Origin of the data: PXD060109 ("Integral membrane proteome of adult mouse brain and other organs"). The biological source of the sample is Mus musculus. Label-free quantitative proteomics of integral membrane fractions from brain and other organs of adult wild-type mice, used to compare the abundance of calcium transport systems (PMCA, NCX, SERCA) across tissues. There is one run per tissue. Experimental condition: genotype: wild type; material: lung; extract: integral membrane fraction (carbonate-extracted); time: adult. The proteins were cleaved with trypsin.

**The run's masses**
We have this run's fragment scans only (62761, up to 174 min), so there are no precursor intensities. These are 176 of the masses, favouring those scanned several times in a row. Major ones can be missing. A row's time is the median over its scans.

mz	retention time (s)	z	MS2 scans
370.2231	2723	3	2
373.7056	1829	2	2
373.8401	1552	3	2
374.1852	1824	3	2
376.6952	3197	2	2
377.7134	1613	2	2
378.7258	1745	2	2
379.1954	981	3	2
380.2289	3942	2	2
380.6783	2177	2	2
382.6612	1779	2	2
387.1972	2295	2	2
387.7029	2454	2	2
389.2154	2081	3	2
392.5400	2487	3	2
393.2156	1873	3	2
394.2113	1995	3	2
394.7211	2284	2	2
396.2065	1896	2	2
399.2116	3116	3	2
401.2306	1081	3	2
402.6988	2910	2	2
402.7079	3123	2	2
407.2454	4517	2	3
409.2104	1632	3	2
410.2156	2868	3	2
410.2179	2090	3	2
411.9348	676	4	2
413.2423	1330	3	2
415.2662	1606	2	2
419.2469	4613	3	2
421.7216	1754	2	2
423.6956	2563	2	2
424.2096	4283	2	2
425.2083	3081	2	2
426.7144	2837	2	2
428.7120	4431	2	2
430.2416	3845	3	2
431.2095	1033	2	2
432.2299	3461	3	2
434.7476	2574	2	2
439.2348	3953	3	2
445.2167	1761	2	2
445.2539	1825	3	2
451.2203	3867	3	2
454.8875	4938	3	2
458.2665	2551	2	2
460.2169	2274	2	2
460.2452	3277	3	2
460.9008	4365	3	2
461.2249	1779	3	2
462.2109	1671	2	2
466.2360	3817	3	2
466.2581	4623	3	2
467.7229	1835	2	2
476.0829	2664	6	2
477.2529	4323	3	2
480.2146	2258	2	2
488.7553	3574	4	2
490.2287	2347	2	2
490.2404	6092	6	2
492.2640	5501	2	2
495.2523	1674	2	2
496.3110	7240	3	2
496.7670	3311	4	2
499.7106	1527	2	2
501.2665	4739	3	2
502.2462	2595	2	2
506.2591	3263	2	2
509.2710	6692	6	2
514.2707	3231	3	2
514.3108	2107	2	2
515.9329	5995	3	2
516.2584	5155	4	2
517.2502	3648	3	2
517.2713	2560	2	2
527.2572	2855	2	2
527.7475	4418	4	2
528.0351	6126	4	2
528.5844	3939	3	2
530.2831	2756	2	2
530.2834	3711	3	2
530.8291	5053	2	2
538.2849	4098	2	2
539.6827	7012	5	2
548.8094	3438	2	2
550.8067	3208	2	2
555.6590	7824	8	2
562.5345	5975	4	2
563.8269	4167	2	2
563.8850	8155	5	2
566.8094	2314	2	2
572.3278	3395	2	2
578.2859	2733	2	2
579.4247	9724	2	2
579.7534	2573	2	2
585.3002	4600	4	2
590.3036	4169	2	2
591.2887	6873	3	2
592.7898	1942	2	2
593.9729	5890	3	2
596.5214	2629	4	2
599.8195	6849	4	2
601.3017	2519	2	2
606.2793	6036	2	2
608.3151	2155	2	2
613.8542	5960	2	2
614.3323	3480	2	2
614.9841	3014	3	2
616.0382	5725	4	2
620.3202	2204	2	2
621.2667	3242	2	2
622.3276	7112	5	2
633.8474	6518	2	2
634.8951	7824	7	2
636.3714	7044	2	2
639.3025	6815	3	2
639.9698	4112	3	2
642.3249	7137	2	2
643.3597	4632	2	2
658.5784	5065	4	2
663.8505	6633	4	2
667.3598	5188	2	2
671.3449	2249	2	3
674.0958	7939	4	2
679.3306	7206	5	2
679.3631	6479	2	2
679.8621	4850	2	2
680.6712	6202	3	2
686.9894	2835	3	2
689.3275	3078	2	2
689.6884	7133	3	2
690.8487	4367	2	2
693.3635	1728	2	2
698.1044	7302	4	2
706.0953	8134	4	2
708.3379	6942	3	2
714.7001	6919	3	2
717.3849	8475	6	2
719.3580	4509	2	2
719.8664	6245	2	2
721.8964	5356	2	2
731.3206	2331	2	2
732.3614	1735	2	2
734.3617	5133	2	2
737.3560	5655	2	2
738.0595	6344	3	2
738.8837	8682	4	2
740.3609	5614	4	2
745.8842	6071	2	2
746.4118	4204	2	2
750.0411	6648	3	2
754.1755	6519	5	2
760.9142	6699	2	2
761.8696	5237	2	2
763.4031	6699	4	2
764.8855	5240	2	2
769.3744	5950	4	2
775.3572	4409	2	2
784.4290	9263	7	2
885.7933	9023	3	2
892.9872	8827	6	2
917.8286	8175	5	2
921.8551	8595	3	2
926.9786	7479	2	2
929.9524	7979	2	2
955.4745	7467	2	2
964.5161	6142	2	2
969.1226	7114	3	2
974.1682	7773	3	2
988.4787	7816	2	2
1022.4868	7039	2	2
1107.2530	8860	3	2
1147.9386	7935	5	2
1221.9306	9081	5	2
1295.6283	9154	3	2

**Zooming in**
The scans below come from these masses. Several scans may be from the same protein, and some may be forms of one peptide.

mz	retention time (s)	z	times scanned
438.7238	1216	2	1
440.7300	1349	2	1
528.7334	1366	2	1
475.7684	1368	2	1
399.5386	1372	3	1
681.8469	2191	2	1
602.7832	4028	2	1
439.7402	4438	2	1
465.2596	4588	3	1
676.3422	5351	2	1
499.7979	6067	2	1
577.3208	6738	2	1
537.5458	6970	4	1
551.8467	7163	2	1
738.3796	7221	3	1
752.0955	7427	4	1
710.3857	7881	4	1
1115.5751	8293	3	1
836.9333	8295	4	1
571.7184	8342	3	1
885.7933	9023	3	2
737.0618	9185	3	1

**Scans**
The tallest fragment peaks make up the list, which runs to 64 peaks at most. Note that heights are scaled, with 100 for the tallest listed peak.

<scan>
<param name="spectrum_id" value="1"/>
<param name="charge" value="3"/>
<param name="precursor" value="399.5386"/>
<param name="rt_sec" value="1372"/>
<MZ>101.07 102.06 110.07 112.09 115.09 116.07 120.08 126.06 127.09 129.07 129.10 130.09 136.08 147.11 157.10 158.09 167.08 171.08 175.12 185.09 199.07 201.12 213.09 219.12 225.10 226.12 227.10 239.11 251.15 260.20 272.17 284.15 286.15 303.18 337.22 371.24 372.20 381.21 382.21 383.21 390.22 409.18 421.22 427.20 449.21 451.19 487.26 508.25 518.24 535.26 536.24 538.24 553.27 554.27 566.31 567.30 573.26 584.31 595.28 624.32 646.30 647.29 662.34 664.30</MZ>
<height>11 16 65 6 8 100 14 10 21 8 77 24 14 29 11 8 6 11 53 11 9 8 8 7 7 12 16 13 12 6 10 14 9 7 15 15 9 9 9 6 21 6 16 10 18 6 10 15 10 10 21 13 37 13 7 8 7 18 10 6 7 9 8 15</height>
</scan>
Candidate sequences:
1. HTTSVSPSPAGR (99%)
Ion assignments:
175.12 → y1
303.18 → y3
487.26 → y5
584.31 → y6
239.11 → b2
427.20 → b4
158.09 → y1-NH3
286.15 → y3-NH3
383.21 → y4-NH3
566.31 → y6-H2O
409.18 → b4-H2O
508.25 → b5-H2O
595.28 → b6-H2O
226.12 → int PAG
110.07 → H immonium
112.09 → R-NH3 immonium

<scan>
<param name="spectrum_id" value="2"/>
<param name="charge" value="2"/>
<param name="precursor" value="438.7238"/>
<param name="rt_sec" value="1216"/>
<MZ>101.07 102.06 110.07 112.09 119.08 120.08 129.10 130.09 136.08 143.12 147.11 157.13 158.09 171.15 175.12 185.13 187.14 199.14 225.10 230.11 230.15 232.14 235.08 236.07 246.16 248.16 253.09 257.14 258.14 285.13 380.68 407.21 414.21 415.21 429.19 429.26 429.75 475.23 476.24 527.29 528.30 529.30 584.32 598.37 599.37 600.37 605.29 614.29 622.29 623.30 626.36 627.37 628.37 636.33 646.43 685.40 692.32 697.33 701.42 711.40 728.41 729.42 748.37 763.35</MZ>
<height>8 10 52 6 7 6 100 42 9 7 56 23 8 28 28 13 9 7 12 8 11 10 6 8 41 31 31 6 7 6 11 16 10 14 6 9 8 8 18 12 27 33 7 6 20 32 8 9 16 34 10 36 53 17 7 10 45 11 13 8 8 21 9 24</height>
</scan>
Candidate sequences:
1. LASETEAR (99%)
Ion assignments:
175.12 → y1
246.16 → y2
476.24 → y4
605.29 → y5
692.32 → y6
763.35 → y7
185.13 → b2
158.09 → y1-NH3
230.11 → y4-NH3^2
157.13 → a2
102.06 → E immonium
112.09 → R-NH3 immonium

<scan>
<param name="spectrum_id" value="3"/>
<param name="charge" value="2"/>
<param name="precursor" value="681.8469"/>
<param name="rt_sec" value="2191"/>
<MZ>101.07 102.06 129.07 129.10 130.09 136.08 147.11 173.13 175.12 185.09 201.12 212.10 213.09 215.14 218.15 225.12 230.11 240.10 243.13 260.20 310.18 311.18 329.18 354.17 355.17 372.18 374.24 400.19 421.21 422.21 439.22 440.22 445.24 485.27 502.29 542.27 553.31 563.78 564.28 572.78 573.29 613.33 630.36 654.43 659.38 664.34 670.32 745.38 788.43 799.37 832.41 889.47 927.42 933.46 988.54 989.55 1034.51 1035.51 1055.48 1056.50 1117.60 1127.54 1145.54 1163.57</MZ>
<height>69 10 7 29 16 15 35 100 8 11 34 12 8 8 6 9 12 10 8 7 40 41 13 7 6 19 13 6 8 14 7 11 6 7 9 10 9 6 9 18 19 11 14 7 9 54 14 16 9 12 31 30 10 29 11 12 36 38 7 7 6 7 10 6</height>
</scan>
Candidate sequences:
1. SLQTTSDQQNIK (99%)
Ion assignments:
147.11 → y1
260.20 → y2
374.24 → y3
502.29 → y4
630.36 → y5
745.38 → y6
832.41 → y7
933.46 → y8
1034.51 → y9
201.12 → b2
329.18 → b3
129.10 → y1-H2O
130.09 → y1-NH3
485.27 → y4-NH3
613.33 → y5-NH3
1145.54 → y10-NH3
572.78 → y10-H2O^2
173.13 → a2
101.07 → Q immonium
573.29 → y10-H2O^2 iso1
1035.51 → y9 iso1
Further peaks fit a co-eluting peptide: ERQQQEQQVTEENLRK (3+), giving b4 542.27, y5 659.38, b5 670.32, y6 788.43, b6 799.37, y7 889.47, b7 927.42, y8 988.54, b8 1055.48

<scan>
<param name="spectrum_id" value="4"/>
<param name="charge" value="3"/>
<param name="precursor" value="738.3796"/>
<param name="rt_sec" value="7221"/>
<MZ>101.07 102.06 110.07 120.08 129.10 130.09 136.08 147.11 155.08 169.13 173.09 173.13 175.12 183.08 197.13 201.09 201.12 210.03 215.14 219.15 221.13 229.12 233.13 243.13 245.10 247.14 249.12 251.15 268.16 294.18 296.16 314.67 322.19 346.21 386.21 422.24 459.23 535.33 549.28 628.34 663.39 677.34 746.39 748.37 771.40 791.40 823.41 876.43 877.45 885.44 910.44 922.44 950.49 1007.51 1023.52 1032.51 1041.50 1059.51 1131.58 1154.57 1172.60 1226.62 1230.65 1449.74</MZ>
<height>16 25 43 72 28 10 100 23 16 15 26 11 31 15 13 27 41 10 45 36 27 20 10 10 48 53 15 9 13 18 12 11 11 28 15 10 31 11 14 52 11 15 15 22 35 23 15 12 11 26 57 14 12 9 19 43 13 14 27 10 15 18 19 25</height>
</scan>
Candidate sequences:
1. EAIEALHPESLISC(cam)QLQFK (99%)
Ion assignments:
147.11 → y1
294.18 → y2
422.24 → y3
535.33 → y4
268.16 → y4^2
663.39 → y5
823.41 → y6
910.44 → y7
1023.52 → y8
1449.74 → y12
950.49 → y16^2
201.09 → b2
129.10 → y1-H2O
130.09 → y1-NH3
877.45 → y15-NH3^2
183.08 → b2-H2O
296.16 → b3-H2O
746.39 → b7-H2O
1059.51 → b10-H2O
1172.60 → b11-H2O
102.06 → a1
173.09 → a2
322.19 → int ALH
101.07 → Q immonium
110.07 → H immonium
120.08 → F immonium

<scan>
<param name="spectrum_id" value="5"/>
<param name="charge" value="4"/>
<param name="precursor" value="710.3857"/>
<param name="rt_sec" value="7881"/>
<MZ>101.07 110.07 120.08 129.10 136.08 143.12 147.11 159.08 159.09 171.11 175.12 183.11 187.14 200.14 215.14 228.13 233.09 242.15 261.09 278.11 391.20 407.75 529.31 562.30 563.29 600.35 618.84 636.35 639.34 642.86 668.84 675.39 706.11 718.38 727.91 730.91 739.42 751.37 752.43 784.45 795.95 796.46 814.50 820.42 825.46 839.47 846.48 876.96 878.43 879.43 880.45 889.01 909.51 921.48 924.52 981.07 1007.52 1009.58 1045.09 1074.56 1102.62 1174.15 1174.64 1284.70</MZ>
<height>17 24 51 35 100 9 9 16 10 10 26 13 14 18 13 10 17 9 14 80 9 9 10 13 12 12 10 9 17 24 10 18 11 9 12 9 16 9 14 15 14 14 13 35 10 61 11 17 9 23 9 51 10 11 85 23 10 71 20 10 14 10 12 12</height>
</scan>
Candidate sequences:
1. YNLTGSNAGLAVSLQLLHGDIEQIRR (99%)
Ion assignments:
175.12 → y1
407.75 → y6^2
562.30 → y9^2
618.84 → y10^2
675.39 → y11^2
739.42 → y12^2
795.95 → y13^2
839.47 → y14^2
889.01 → y15^2
924.52 → y16^2
981.07 → y17^2
1009.58 → y18^2
1045.09 → y19^2
1174.15 → y22^2
278.11 → b2
391.20 → b3
730.91 → y12-NH3^2
261.09 → b2-NH3
143.12 → int GL-CO
159.08 → int TG
171.11 → int GL
187.14 → int LT-CO
200.14 → int NL-CO
215.14 → int LT
228.13 → int NL
242.15 → int LQ
101.07 → Q immonium
110.07 → H immonium
136.08 → Y immonium

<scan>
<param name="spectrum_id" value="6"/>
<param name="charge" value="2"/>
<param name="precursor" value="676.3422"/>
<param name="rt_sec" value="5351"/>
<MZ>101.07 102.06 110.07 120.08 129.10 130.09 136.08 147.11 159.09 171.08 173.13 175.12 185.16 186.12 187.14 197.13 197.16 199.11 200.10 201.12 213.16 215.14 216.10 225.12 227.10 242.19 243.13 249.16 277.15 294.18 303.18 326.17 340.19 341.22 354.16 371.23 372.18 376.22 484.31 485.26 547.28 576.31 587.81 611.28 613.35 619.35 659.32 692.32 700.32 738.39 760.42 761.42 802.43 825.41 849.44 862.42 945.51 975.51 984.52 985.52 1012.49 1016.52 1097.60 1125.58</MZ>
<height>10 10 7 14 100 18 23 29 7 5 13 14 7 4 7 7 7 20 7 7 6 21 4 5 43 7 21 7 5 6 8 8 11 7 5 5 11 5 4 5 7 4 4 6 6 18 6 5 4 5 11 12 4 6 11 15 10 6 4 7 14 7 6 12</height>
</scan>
Candidate sequences: no reliable match

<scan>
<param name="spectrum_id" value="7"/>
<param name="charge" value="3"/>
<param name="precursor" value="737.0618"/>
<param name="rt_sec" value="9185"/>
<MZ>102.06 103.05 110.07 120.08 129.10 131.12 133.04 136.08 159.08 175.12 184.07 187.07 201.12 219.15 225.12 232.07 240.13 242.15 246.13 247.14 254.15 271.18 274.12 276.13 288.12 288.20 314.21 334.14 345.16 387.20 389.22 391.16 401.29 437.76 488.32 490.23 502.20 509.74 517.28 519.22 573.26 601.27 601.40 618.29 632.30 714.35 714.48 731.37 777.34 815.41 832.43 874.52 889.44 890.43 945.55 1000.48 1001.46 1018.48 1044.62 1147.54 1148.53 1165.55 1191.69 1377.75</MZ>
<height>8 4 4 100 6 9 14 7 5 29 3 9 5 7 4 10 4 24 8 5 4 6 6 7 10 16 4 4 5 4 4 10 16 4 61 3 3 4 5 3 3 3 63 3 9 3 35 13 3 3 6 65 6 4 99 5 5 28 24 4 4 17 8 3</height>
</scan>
Candidate sequences:
1. LQFQDVTGEFVAC(cam)LLSLLR (99%)
Ion assignments:
175.12 → y1
288.20 → y2
401.29 → y3
488.32 → y4
601.40 → y5
714.48 → y6
874.52 → y7
437.76 → y7^2
945.55 → y8
1044.62 → y9
1191.69 → y10
1377.75 → y12
242.15 → b2
389.22 → b3
517.28 → b4
632.30 → b5
731.37 → b6
889.44 → b8
1018.48 → b9
1165.55 → b10
271.18 → y2-NH3
225.12 → b2-NH3
714.35 → b6-NH3
1000.48 → b9-H2O
1001.46 → b9-NH3
1147.54 → b10-H2O
1148.53 → b10-NH3
159.08 → int TG
187.07 → int GE
201.12 → int VT
219.15 → int FV-CO
232.07 → int AC(cam)
246.13 → int C(cam)L-CO
247.14 → int FV
274.12 → int C(cam)L
276.13 → int QF
288.12 → int TGE
314.21 → int LLS
334.14 → int GEF
345.16 → int AC(cam)L
387.20 → int C(cam)LL
391.16 → int FQD
490.23 → int FQDV
519.22 → int QFQD
102.06 → E immonium
120.08 → F immonium
133.04 → C(cam) immonium

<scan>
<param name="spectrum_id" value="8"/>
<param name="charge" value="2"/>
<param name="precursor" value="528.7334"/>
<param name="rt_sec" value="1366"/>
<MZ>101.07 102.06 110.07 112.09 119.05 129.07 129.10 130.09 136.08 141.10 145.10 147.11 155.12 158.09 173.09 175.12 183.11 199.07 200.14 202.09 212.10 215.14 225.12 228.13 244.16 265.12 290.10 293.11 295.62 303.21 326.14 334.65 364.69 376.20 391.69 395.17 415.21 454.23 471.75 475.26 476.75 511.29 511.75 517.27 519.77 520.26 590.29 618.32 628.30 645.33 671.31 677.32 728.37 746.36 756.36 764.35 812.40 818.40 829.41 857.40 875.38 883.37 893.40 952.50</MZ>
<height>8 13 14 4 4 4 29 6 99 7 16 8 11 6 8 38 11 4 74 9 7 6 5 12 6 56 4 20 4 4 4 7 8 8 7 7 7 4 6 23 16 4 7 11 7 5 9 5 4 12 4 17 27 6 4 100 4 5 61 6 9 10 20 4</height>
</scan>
Candidate sequences:
1. YESSDVNSR (99%)
Ion assignments:
175.12 → y1
376.20 → y3
475.26 → y4
590.29 → y5
677.32 → y6
764.35 → y7
893.40 → y8
293.11 → b2
158.09 → y1-NH3
875.38 → y8-H2O
265.12 → a2
290.10 → int SSD
102.06 → E immonium
112.09 → R-NH3 immonium
136.08 → Y immonium

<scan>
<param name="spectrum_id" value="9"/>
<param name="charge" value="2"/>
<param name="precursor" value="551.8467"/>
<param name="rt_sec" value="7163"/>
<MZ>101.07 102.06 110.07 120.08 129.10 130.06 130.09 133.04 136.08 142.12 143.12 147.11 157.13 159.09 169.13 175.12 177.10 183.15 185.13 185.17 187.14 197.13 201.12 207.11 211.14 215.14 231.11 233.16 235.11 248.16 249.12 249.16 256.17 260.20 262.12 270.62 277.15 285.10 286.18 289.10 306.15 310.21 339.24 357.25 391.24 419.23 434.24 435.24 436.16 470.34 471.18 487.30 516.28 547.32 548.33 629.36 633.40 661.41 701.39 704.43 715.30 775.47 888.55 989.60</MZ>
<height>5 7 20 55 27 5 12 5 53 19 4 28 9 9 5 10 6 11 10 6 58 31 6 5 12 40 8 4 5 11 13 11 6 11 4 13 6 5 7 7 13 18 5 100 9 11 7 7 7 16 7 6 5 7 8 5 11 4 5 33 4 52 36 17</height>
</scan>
Candidate sequences:
1. ITLAAYLPLK (99%)
Ion assignments:
147.11 → y1
260.20 → y2
357.25 → y3
470.34 → y4
633.40 → y5
704.43 → y6
775.47 → y7
888.55 → y8
989.60 → y9
215.14 → b2
129.10 → y1-H2O
130.09 → y1-NH3
339.24 → y3-H2O
197.13 → b2-H2O
310.21 → b3-H2O
187.14 → a2
157.13 → int LA-CO
183.15 → int LP-CO
185.13 → int LA
207.11 → int AY-CO
211.14 → int LP
235.11 → int AY
249.16 → int YL-CO
256.17 → int LAA
277.15 → int YL
286.18 → int TLA
306.15 → int AAY
419.23 → int LAAY
136.08 → Y immonium

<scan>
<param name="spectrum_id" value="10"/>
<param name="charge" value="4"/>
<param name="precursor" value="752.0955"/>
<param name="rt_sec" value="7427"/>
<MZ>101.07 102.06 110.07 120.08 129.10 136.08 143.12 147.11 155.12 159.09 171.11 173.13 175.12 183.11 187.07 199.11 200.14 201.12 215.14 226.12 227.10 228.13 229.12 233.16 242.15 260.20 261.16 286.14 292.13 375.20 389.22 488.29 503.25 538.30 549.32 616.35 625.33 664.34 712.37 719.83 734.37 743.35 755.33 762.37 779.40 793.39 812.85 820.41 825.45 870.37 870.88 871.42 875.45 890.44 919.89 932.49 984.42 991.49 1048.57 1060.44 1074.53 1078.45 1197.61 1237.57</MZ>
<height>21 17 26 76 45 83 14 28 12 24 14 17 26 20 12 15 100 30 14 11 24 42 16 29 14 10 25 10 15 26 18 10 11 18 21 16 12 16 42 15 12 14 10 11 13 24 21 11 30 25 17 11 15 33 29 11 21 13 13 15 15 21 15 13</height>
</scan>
Candidate sequences:
1. NIFLQYASTEVDGEHYM(ox)TPEDFVQR (99%)
Ion assignments:
175.12 → y1
549.32 → y4
664.34 → y5
793.39 → y6
890.44 → y7
991.49 → y8
719.83 → y11^2
812.85 → y13^2
870.37 → y14^2
919.89 → y15^2
984.42 → y16^2
1078.45 → y18^2
228.13 → b2
375.20 → b3
488.29 → b4
616.35 → b5
779.40 → b6
762.37 → b6-NH3
200.14 → a2
171.11 → int TP-CO
187.07 → int GE
199.11 → int TP
201.12 → int EV-CO
227.10 → int PE
229.12 → int EV
233.16 → int IF-CO
242.15 → int LQ
261.16 → int IF
292.13 → int QY
389.22 → int FLQ
101.07 → Q immonium
102.06 → E immonium
110.07 → H immonium
120.08 → F immonium
136.08 → Y immonium

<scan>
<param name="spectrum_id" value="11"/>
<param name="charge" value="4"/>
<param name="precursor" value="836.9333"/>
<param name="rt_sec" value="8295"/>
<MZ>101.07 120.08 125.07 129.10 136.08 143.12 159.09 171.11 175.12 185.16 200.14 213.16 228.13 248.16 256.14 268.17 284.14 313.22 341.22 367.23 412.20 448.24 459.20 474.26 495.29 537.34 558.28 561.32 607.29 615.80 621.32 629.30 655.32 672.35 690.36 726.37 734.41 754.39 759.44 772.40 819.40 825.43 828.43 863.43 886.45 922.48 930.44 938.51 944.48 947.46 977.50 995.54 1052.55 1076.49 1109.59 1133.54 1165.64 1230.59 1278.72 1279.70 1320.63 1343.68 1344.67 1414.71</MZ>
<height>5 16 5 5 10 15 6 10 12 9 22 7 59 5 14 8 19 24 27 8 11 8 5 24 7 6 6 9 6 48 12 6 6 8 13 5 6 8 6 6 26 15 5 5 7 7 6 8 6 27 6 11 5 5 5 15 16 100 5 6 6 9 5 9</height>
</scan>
Candidate sequences:
1. VLETDPAFAIANSTASTLSSQQLLHFAADVAR (90%)
Ion assignments:
175.12 → y1
886.45 → y8
922.48 → y17^2
213.16 → b2
558.28 → b5
655.32 → b6
726.37 → b7
944.48 → b9
185.16 → a2
101.07 → Q immonium
120.08 → F immonium
Further peaks fit a co-eluting peptide: GIGLPVAVQC(cam)VALPWQEELC(cam)LR (3+), giving b2 171.11, b3 228.13, b4 341.22, y3 448.24, b6 537.34, y4 561.32, y5 690.36, y6 819.40, y7 947.46, b10 995.54, y8 1133.54, b12 1165.64, y9 1230.59, b13 1278.72, y10 1343.68, y11 1414.71

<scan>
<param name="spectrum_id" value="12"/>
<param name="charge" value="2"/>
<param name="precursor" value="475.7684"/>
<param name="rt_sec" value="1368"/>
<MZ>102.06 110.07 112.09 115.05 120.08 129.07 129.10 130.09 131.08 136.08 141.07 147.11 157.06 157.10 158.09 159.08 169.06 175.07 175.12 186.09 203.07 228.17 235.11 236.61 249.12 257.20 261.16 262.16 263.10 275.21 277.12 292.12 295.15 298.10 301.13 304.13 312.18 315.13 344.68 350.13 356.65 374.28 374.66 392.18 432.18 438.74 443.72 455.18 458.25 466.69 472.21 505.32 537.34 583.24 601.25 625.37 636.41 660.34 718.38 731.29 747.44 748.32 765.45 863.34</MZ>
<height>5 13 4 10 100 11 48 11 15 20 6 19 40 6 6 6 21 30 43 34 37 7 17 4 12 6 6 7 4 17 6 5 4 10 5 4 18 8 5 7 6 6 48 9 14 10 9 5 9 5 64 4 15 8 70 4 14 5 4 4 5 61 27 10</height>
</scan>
Candidate sequences:
1. GQEVYVKK (99%)
Ion assignments:
147.11 → y1
275.21 → y2
374.28 → y3
537.34 → y4
636.41 → y5
765.45 → y6
186.09 → b2
315.13 → b3
129.10 → y1-H2O
130.09 → y1-NH3
257.20 → y2-H2O
747.44 → y6-H2O
438.74 → y7-NH3^2
169.06 → b2-NH3
298.10 → b3-NH3
158.09 → a2
392.18 → int EVY
102.06 → E immonium
136.08 → Y immonium
Further peaks fit a co-eluting peptide: SDFEC(cam)HR (2+), giving y1 175.12, b2 203.07, y2 312.18, b3 350.13, y3 472.21, y4 601.25, y5 748.32, y6 863.34

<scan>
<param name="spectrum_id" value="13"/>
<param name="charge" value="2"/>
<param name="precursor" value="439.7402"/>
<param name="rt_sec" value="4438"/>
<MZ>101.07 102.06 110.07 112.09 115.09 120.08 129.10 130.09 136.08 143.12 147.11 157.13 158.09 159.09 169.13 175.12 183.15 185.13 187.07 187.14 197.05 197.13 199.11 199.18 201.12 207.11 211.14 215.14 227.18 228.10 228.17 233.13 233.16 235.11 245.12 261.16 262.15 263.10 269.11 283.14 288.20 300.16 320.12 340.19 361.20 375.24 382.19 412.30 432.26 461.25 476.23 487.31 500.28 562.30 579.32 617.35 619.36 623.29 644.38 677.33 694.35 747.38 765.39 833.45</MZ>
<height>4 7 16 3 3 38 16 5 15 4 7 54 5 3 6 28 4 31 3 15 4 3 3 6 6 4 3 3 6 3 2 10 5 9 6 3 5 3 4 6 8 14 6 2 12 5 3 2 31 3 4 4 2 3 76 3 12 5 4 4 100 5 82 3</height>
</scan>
Candidate sequences:
1. IADFGLSR (99%)
Ion assignments:
175.12 → y1
262.15 → y2
375.24 → y3
432.26 → y4
579.32 → y5
694.35 → y6
765.39 → y7
185.13 → b2
300.16 → b3
158.09 → y1-NH3
245.12 → y2-NH3
562.30 → y5-NH3
677.33 → y6-NH3
747.38 → y7-H2O
157.13 → a2
187.07 → int AD
201.12 → int LS
235.11 → int DF-CO
263.10 → int DF
320.12 → int DFG
112.09 → R-NH3 immonium
120.08 → F immonium

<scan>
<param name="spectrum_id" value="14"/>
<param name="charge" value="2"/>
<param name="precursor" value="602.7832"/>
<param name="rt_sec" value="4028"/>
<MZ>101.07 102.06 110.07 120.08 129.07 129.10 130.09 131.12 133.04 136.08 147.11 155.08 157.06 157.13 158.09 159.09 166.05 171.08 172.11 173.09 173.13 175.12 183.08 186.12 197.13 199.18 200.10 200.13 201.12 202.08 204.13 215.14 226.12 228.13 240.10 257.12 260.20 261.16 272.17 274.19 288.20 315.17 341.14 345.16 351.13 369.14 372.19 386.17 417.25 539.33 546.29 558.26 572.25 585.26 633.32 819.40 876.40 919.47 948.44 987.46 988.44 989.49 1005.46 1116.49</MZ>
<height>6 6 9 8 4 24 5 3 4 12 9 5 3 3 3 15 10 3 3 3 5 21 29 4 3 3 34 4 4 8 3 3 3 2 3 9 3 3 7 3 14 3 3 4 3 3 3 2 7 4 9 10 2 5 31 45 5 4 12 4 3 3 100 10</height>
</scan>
Candidate sequences:
1. AQGEWSEELR (99%)
Ion assignments:
175.12 → y1
288.20 → y2
417.25 → y3
546.29 → y4
633.32 → y5
819.40 → y6
948.44 → y7
1005.46 → y8
200.10 → b2
257.12 → b3
386.17 → b4
158.09 → y1-NH3
987.46 → y8-H2O
988.44 → y8-NH3
1116.49 → y9-NH3
558.26 → y9-H2O^2
183.08 → b2-NH3
240.10 → b3-NH3
369.14 → b4-NH3
172.11 → a2
101.07 → Q immonium
102.06 → E immonium
159.09 → W immonium

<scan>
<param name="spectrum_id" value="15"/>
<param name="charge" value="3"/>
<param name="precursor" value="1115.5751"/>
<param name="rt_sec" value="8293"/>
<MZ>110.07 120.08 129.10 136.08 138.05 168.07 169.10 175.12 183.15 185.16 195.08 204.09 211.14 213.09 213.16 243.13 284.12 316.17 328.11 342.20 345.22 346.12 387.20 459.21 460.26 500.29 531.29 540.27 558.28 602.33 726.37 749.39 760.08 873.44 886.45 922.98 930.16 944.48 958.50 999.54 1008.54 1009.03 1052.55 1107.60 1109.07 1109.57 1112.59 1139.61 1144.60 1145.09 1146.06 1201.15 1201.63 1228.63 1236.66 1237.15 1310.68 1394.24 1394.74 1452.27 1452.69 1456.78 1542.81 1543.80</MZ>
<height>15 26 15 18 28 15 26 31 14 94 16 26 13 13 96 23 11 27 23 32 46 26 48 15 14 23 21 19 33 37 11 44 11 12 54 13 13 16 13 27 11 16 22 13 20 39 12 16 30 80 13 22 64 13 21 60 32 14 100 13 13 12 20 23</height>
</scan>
The same neutral mass as scan 11, in a different charge state and at about the same time. The peaks in common include scan 11's b2, b5, b7, b9, y1 and y8.
Candidate sequences:
1. VLETDPAFAIANSTASTLSSQQLLHFAADVAR (99%)
Ion assignments:
175.12 → y1
345.22 → y3
460.26 → y4
531.29 → y5
602.33 → y6
749.39 → y7
886.45 → y8
999.54 → y9
1542.81 → y14
1008.54 → y19^2
1109.07 → y21^2
1144.60 → y22^2
1201.15 → y23^2
1236.66 → y24^2
1394.24 → y27^2
213.16 → b2
342.20 → b3
558.28 → b5
726.37 → b7
873.44 → b8
944.48 → b9
540.27 → b5-H2O
185.16 → a2
1109.57 → precursor-H2O^3
169.10 → int PA
213.09 → int DP
243.13 → int LE
284.12 → int DPA
316.17 → int PAF
328.11 → int ETD-H2O
346.12 → int ETD
387.20 → int PAFA
459.21 → int LETD
500.29 → int PAFAI
110.07 → H immonium
120.08 → F immonium
1009.03 → y19^2 iso1
1543.80 → y14 iso1

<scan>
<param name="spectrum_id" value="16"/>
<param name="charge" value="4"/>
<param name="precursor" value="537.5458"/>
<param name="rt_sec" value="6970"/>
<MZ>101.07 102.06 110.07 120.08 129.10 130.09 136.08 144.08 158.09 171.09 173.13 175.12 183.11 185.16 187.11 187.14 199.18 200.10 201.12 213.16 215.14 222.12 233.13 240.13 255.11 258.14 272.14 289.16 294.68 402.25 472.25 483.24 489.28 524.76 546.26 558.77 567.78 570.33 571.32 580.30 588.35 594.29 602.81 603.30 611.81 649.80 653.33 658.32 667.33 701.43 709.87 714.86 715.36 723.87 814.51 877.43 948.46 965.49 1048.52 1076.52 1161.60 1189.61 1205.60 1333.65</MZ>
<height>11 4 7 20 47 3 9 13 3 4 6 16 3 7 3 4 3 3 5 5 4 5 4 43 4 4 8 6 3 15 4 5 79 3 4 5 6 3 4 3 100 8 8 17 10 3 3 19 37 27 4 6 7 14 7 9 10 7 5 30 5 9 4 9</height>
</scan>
Candidate sequences:
1. EKPYERPSFAQILVSLNR (98%)
Ion assignments:
175.12 → y1
289.16 → y2
402.25 → y3
489.28 → y4
588.35 → y5
294.68 → y5^2
701.43 → y6
814.51 → y7
258.14 → b2
567.78 → b9^2
1205.60 → b10
603.30 → b10^2
1333.65 → b11
667.33 → b11^2
723.87 → b12^2
158.09 → y1-NH3
272.14 → y2-NH3
472.25 → y4-NH3
570.33 → y5-H2O
571.32 → y5-NH3
240.13 → b2-H2O
558.77 → b9-H2O^2
594.29 → b10-H2O^2
658.32 → b11-H2O^2
714.86 → b12-H2O^2
715.36 → b12-NH3^2
102.06 → a1
173.13 → int SL-CO
183.11 → int SL-H2O
185.16 → int LV-CO
187.11 → int VS
200.10 → int AQ
201.12 → int SL
213.16 → int LV
546.26 → int PYER
101.07 → Q immonium
120.08 → F immonium
136.08 → Y immonium

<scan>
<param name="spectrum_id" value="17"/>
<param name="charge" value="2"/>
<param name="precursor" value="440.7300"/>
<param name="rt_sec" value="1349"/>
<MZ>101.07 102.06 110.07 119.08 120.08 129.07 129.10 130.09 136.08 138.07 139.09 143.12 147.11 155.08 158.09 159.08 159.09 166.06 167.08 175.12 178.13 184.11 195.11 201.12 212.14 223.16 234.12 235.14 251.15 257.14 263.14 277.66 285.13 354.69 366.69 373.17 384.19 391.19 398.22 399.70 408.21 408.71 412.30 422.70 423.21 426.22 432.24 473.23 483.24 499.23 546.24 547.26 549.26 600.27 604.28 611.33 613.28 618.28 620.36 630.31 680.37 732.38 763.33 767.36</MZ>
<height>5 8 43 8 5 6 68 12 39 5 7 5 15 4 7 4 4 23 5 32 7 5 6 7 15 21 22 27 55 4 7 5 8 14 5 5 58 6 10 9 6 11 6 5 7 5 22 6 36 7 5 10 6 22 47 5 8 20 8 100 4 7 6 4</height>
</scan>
Candidate sequences:
1. LHFGHNR (99%)
Ion assignments:
175.12 → y1
426.22 → y3
483.24 → y4
630.31 → y5
767.36 → y6
384.19 → y6^2
251.15 → b2
398.22 → b3
158.09 → y1-NH3
408.21 → y3-H2O
613.28 → y5-NH3
223.16 → a2
110.07 → H immonium
120.08 → F immonium

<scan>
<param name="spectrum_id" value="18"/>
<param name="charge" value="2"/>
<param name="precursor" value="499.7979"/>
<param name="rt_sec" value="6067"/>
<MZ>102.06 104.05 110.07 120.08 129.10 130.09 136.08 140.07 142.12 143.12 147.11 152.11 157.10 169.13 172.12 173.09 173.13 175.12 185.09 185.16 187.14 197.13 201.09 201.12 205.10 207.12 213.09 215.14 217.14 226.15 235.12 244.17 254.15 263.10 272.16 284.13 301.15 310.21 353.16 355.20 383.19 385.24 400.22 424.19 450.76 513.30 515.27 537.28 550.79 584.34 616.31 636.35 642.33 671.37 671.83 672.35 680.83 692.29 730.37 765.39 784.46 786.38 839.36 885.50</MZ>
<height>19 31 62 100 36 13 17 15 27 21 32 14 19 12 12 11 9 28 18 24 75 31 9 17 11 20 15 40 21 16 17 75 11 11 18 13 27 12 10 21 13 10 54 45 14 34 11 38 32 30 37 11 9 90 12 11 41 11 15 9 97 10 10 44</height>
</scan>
Candidate sequences:
1. SQAILEIPK (45%)
2. LTGPAAVELK (20%)
3. another sequence or form (35%)
Ion assignments (first sequence):
147.11 → y1
244.17 → y2
400.22 → b4
513.30 → b5
129.10 → y1-H2O
130.09 → y1-NH3
226.15 → y2-H2O
383.19 → b4-NH3
102.06 → E immonium

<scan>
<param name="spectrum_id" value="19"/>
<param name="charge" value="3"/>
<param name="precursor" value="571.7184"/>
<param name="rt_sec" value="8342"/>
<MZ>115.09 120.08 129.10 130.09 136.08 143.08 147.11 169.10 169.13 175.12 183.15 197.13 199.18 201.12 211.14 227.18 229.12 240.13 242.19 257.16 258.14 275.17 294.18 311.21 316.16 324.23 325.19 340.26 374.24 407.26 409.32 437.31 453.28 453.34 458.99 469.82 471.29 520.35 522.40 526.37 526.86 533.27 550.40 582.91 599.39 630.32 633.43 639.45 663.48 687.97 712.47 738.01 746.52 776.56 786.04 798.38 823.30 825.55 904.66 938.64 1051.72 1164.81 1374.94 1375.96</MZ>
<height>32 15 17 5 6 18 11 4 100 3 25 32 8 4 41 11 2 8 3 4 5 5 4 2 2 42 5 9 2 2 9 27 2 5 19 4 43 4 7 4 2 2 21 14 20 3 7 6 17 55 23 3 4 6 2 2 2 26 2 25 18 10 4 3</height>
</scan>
Candidate sequences:
1. AAPVPLLLLILKPVQK (99%)
Ion assignments:
147.11 → y1
275.17 → y2
374.24 → y3
471.29 → y4
599.39 → y5
712.47 → y6
825.55 → y7
938.64 → y8
469.82 → y8^2
1051.72 → y9
526.37 → y9^2
1164.81 → y10
582.91 → y10^2
639.45 → y11^2
1374.94 → y12
687.97 → y12^2
786.04 → y14^2
143.08 → b2
240.13 → b3
129.10 → y1-H2O
130.09 → y1-NH3
257.16 → y2-H2O
258.14 → y2-NH3
453.28 → y4-H2O
115.09 → a2
169.10 → int AP
169.13 → int PV-CO
183.15 → int PL-CO
197.13 → int PV
199.18 → int LL-CO
211.14 → int PL
227.18 → int LL
242.19 → int LK
294.18 → int PVP
324.23 → int PLL
325.19 → int PVQ
340.26 → int LLL
407.26 → int PVPL
437.31 → int PLLL
453.34 → int LLLL
520.35 → int PVPLL
550.40 → int PLLLL
633.43 → int PVPLLL
663.48 → int PLLLLI

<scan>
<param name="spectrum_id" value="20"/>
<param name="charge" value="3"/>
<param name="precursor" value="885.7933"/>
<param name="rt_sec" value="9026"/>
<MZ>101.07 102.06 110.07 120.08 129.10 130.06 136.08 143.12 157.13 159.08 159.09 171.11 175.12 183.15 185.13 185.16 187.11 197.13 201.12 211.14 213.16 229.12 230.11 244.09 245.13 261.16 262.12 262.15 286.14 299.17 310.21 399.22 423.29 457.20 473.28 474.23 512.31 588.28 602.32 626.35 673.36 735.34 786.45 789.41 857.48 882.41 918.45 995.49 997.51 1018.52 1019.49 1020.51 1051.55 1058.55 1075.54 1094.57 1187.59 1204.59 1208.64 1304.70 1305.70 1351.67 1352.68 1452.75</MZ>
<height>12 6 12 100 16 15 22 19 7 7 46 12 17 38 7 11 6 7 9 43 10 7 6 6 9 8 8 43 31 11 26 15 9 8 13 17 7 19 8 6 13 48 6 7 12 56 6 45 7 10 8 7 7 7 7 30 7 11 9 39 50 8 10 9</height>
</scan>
Candidate sequences:
1. AVDLLNYTQWFPIVIFFNPDSR (99%)
Ion assignments:
175.12 → y1
262.15 → y2
474.23 → y4
588.28 → y5
735.34 → y6
882.41 → y7
995.49 → y8
1094.57 → y9
1304.70 → y11
171.11 → b2
286.14 → b3
399.22 → b4
512.31 → b5
626.35 → b6
789.41 → b7
1018.52 → b9
1204.59 → b10
1351.67 → b11
245.13 → y2-NH3
457.20 → y4-NH3
1187.59 → b10-NH3
143.12 → a2
183.15 → int PI-CO
185.16 → int IV-CO
201.12 → int DL-CO
211.14 → int PI
213.16 → int IV
229.12 → int DL
230.11 → int TQ
261.16 → int IF
310.21 → int PIV
423.29 → int PIVI
101.07 → Q immonium
120.08 → F immonium
136.08 → Y immonium
159.09 → W immonium
1305.70 → y11 iso1
1352.68 → b11 iso1

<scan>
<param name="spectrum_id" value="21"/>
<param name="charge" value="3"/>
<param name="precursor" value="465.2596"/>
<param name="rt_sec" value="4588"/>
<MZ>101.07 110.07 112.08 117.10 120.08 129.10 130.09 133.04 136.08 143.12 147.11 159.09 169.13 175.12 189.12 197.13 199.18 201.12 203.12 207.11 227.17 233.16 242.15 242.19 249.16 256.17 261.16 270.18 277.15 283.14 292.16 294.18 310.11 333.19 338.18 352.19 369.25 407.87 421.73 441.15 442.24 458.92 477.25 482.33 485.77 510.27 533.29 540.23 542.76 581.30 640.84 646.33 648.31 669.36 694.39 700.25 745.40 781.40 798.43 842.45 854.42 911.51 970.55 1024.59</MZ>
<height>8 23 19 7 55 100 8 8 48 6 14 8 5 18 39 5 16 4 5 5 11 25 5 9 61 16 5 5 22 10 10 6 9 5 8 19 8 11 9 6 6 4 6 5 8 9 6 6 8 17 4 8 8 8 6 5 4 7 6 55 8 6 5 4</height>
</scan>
Candidate sequences:
1. LFYKPVNQAWK (99%)
Ion assignments:
147.11 → y1
333.19 → y2
646.33 → y5
745.40 → y6
842.45 → y7
421.73 → y7^2
970.55 → y8
485.77 → y8^2
640.84 → y10^2
261.16 → b2
129.10 → y1-H2O
130.09 → y1-NH3
233.16 → a2
510.27 → int PVNQA
101.07 → Q immonium
120.08 → F immonium
136.08 → Y immonium
159.09 → W immonium

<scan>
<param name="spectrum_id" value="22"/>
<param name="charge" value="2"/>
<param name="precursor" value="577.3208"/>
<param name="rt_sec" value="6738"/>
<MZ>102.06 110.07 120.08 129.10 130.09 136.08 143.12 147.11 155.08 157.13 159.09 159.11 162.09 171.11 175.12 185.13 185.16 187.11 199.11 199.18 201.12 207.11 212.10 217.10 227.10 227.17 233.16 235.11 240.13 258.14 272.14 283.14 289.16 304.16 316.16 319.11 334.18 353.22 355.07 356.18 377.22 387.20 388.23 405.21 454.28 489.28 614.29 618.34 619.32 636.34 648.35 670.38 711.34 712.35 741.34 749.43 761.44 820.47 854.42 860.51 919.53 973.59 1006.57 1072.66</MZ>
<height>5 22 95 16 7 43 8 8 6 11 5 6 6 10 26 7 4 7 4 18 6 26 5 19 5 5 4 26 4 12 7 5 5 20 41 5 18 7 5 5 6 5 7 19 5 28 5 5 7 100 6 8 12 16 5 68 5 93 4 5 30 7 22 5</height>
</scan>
Candidate sequences:
1. FSVAIFTVNR (99%)
Ion assignments:
175.12 → y1
289.16 → y2
388.23 → y3
489.28 → y4
636.34 → y5
749.43 → y6
820.47 → y7
919.53 → y8
1006.57 → y9
235.11 → b2
334.18 → b3
405.21 → b4
272.14 → y2-NH3
618.34 → y5-H2O
619.32 → y5-NH3
217.10 → b2-H2O
316.16 → b3-H2O
387.20 → b4-H2O
207.11 → a2
377.22 → a4
143.12 → int VA-CO
157.13 → int AI-CO
159.11 → int SV-CO
171.11 → int VA
185.13 → int AI
187.11 → int SV
201.12 → int TV
240.13 → int SVA-H2O
258.14 → int SVA
120.08 → F immonium

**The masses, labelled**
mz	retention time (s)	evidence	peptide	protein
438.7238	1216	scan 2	LASETEAR	Abcc5
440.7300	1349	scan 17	LHFGHNR	Slc25a12
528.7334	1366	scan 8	YESSDVNSR	Abcc5
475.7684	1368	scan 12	GQEVYVKK	Tek
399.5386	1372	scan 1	HTTSVSPSPAGR	Dock4
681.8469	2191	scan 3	SLQTTSDQQNIK	Tek
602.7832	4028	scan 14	AQGEWSEELR	Tek
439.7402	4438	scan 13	IADFGLSR	Tek (or a close relative)
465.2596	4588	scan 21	LFYKPVNQAWK	Tek
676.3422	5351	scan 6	not assigned	-
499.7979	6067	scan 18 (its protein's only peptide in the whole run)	SQAILEIPK (only a guess)	Cntn6, if the peptide is right (rests on one peptide)
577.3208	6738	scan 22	FSVAIFTVNR	Tek
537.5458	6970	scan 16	EKPYERPSFAQILVSLNR	Tek
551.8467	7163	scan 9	ITLAAYLPLK	Nup210
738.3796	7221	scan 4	EAIEALHPESLISC(cam)QLQFK	Nup210
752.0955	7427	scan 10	NIFLQYASTEVDGEHYM(ox)TPEDFVQR	Slc25a12
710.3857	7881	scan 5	YNLTGSNAGLAVSLQLLHGDIEQIRR	Dock4
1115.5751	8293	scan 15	VLETDPAFAIANSTASTLSSQQLLHFAADVAR	Tek
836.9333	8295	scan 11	VLETDPAFAIANSTASTLSSQQLLHFAADVAR	Tek
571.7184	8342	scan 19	AAPVPLLLLILKPVQK	Oma1
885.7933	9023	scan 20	AVDLLNYTQWFPIVIFFNPDSR	Tjp2
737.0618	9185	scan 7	LQFQDVTGEFVAC(cam)LLSLLR	Dock4

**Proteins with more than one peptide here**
- Scans 1, 5 and 7: 3 peptides of Dedicator of cytokinesis protein 4 (Dock4, P59764). These scans cover residues 348-373, 906-924 and 1812-1823 of its 1978 residues.
- Scans 2 and 8: 2 peptides of ATP-binding cassette sub-family C member 5 (Abcc5, Q9R1X5). These scans cover residues 139-147 and 1148-1155 of its 1436 residues.
- Scans 3, 11, 12, 13, 14, 15, 16, 21 and 22: 8 peptides of Angiopoietin-1 receptor (Tek, Q02858). These scans cover residues 404-413, 481-491, 580-591, 620-629, 917-948, 978-993 and 1075-1092 of its 1122 residues. 1 of the peptides could also come from a close relative.
- Scans 4 and 9: 2 peptides of Nuclear pore membrane glycoprotein 210 (Nup210, Q9QY81). These scans cover residues 635-644 and 1598-1616 of its 1886 residues.
- Scans 10 and 17: 2 peptides of Electrogenic aspartate/glutamate antiporter SLC25A12, mitochondrial (Slc25a12, Q8BH59). These scans cover residues 18-42 and 135-141 of its 677 residues.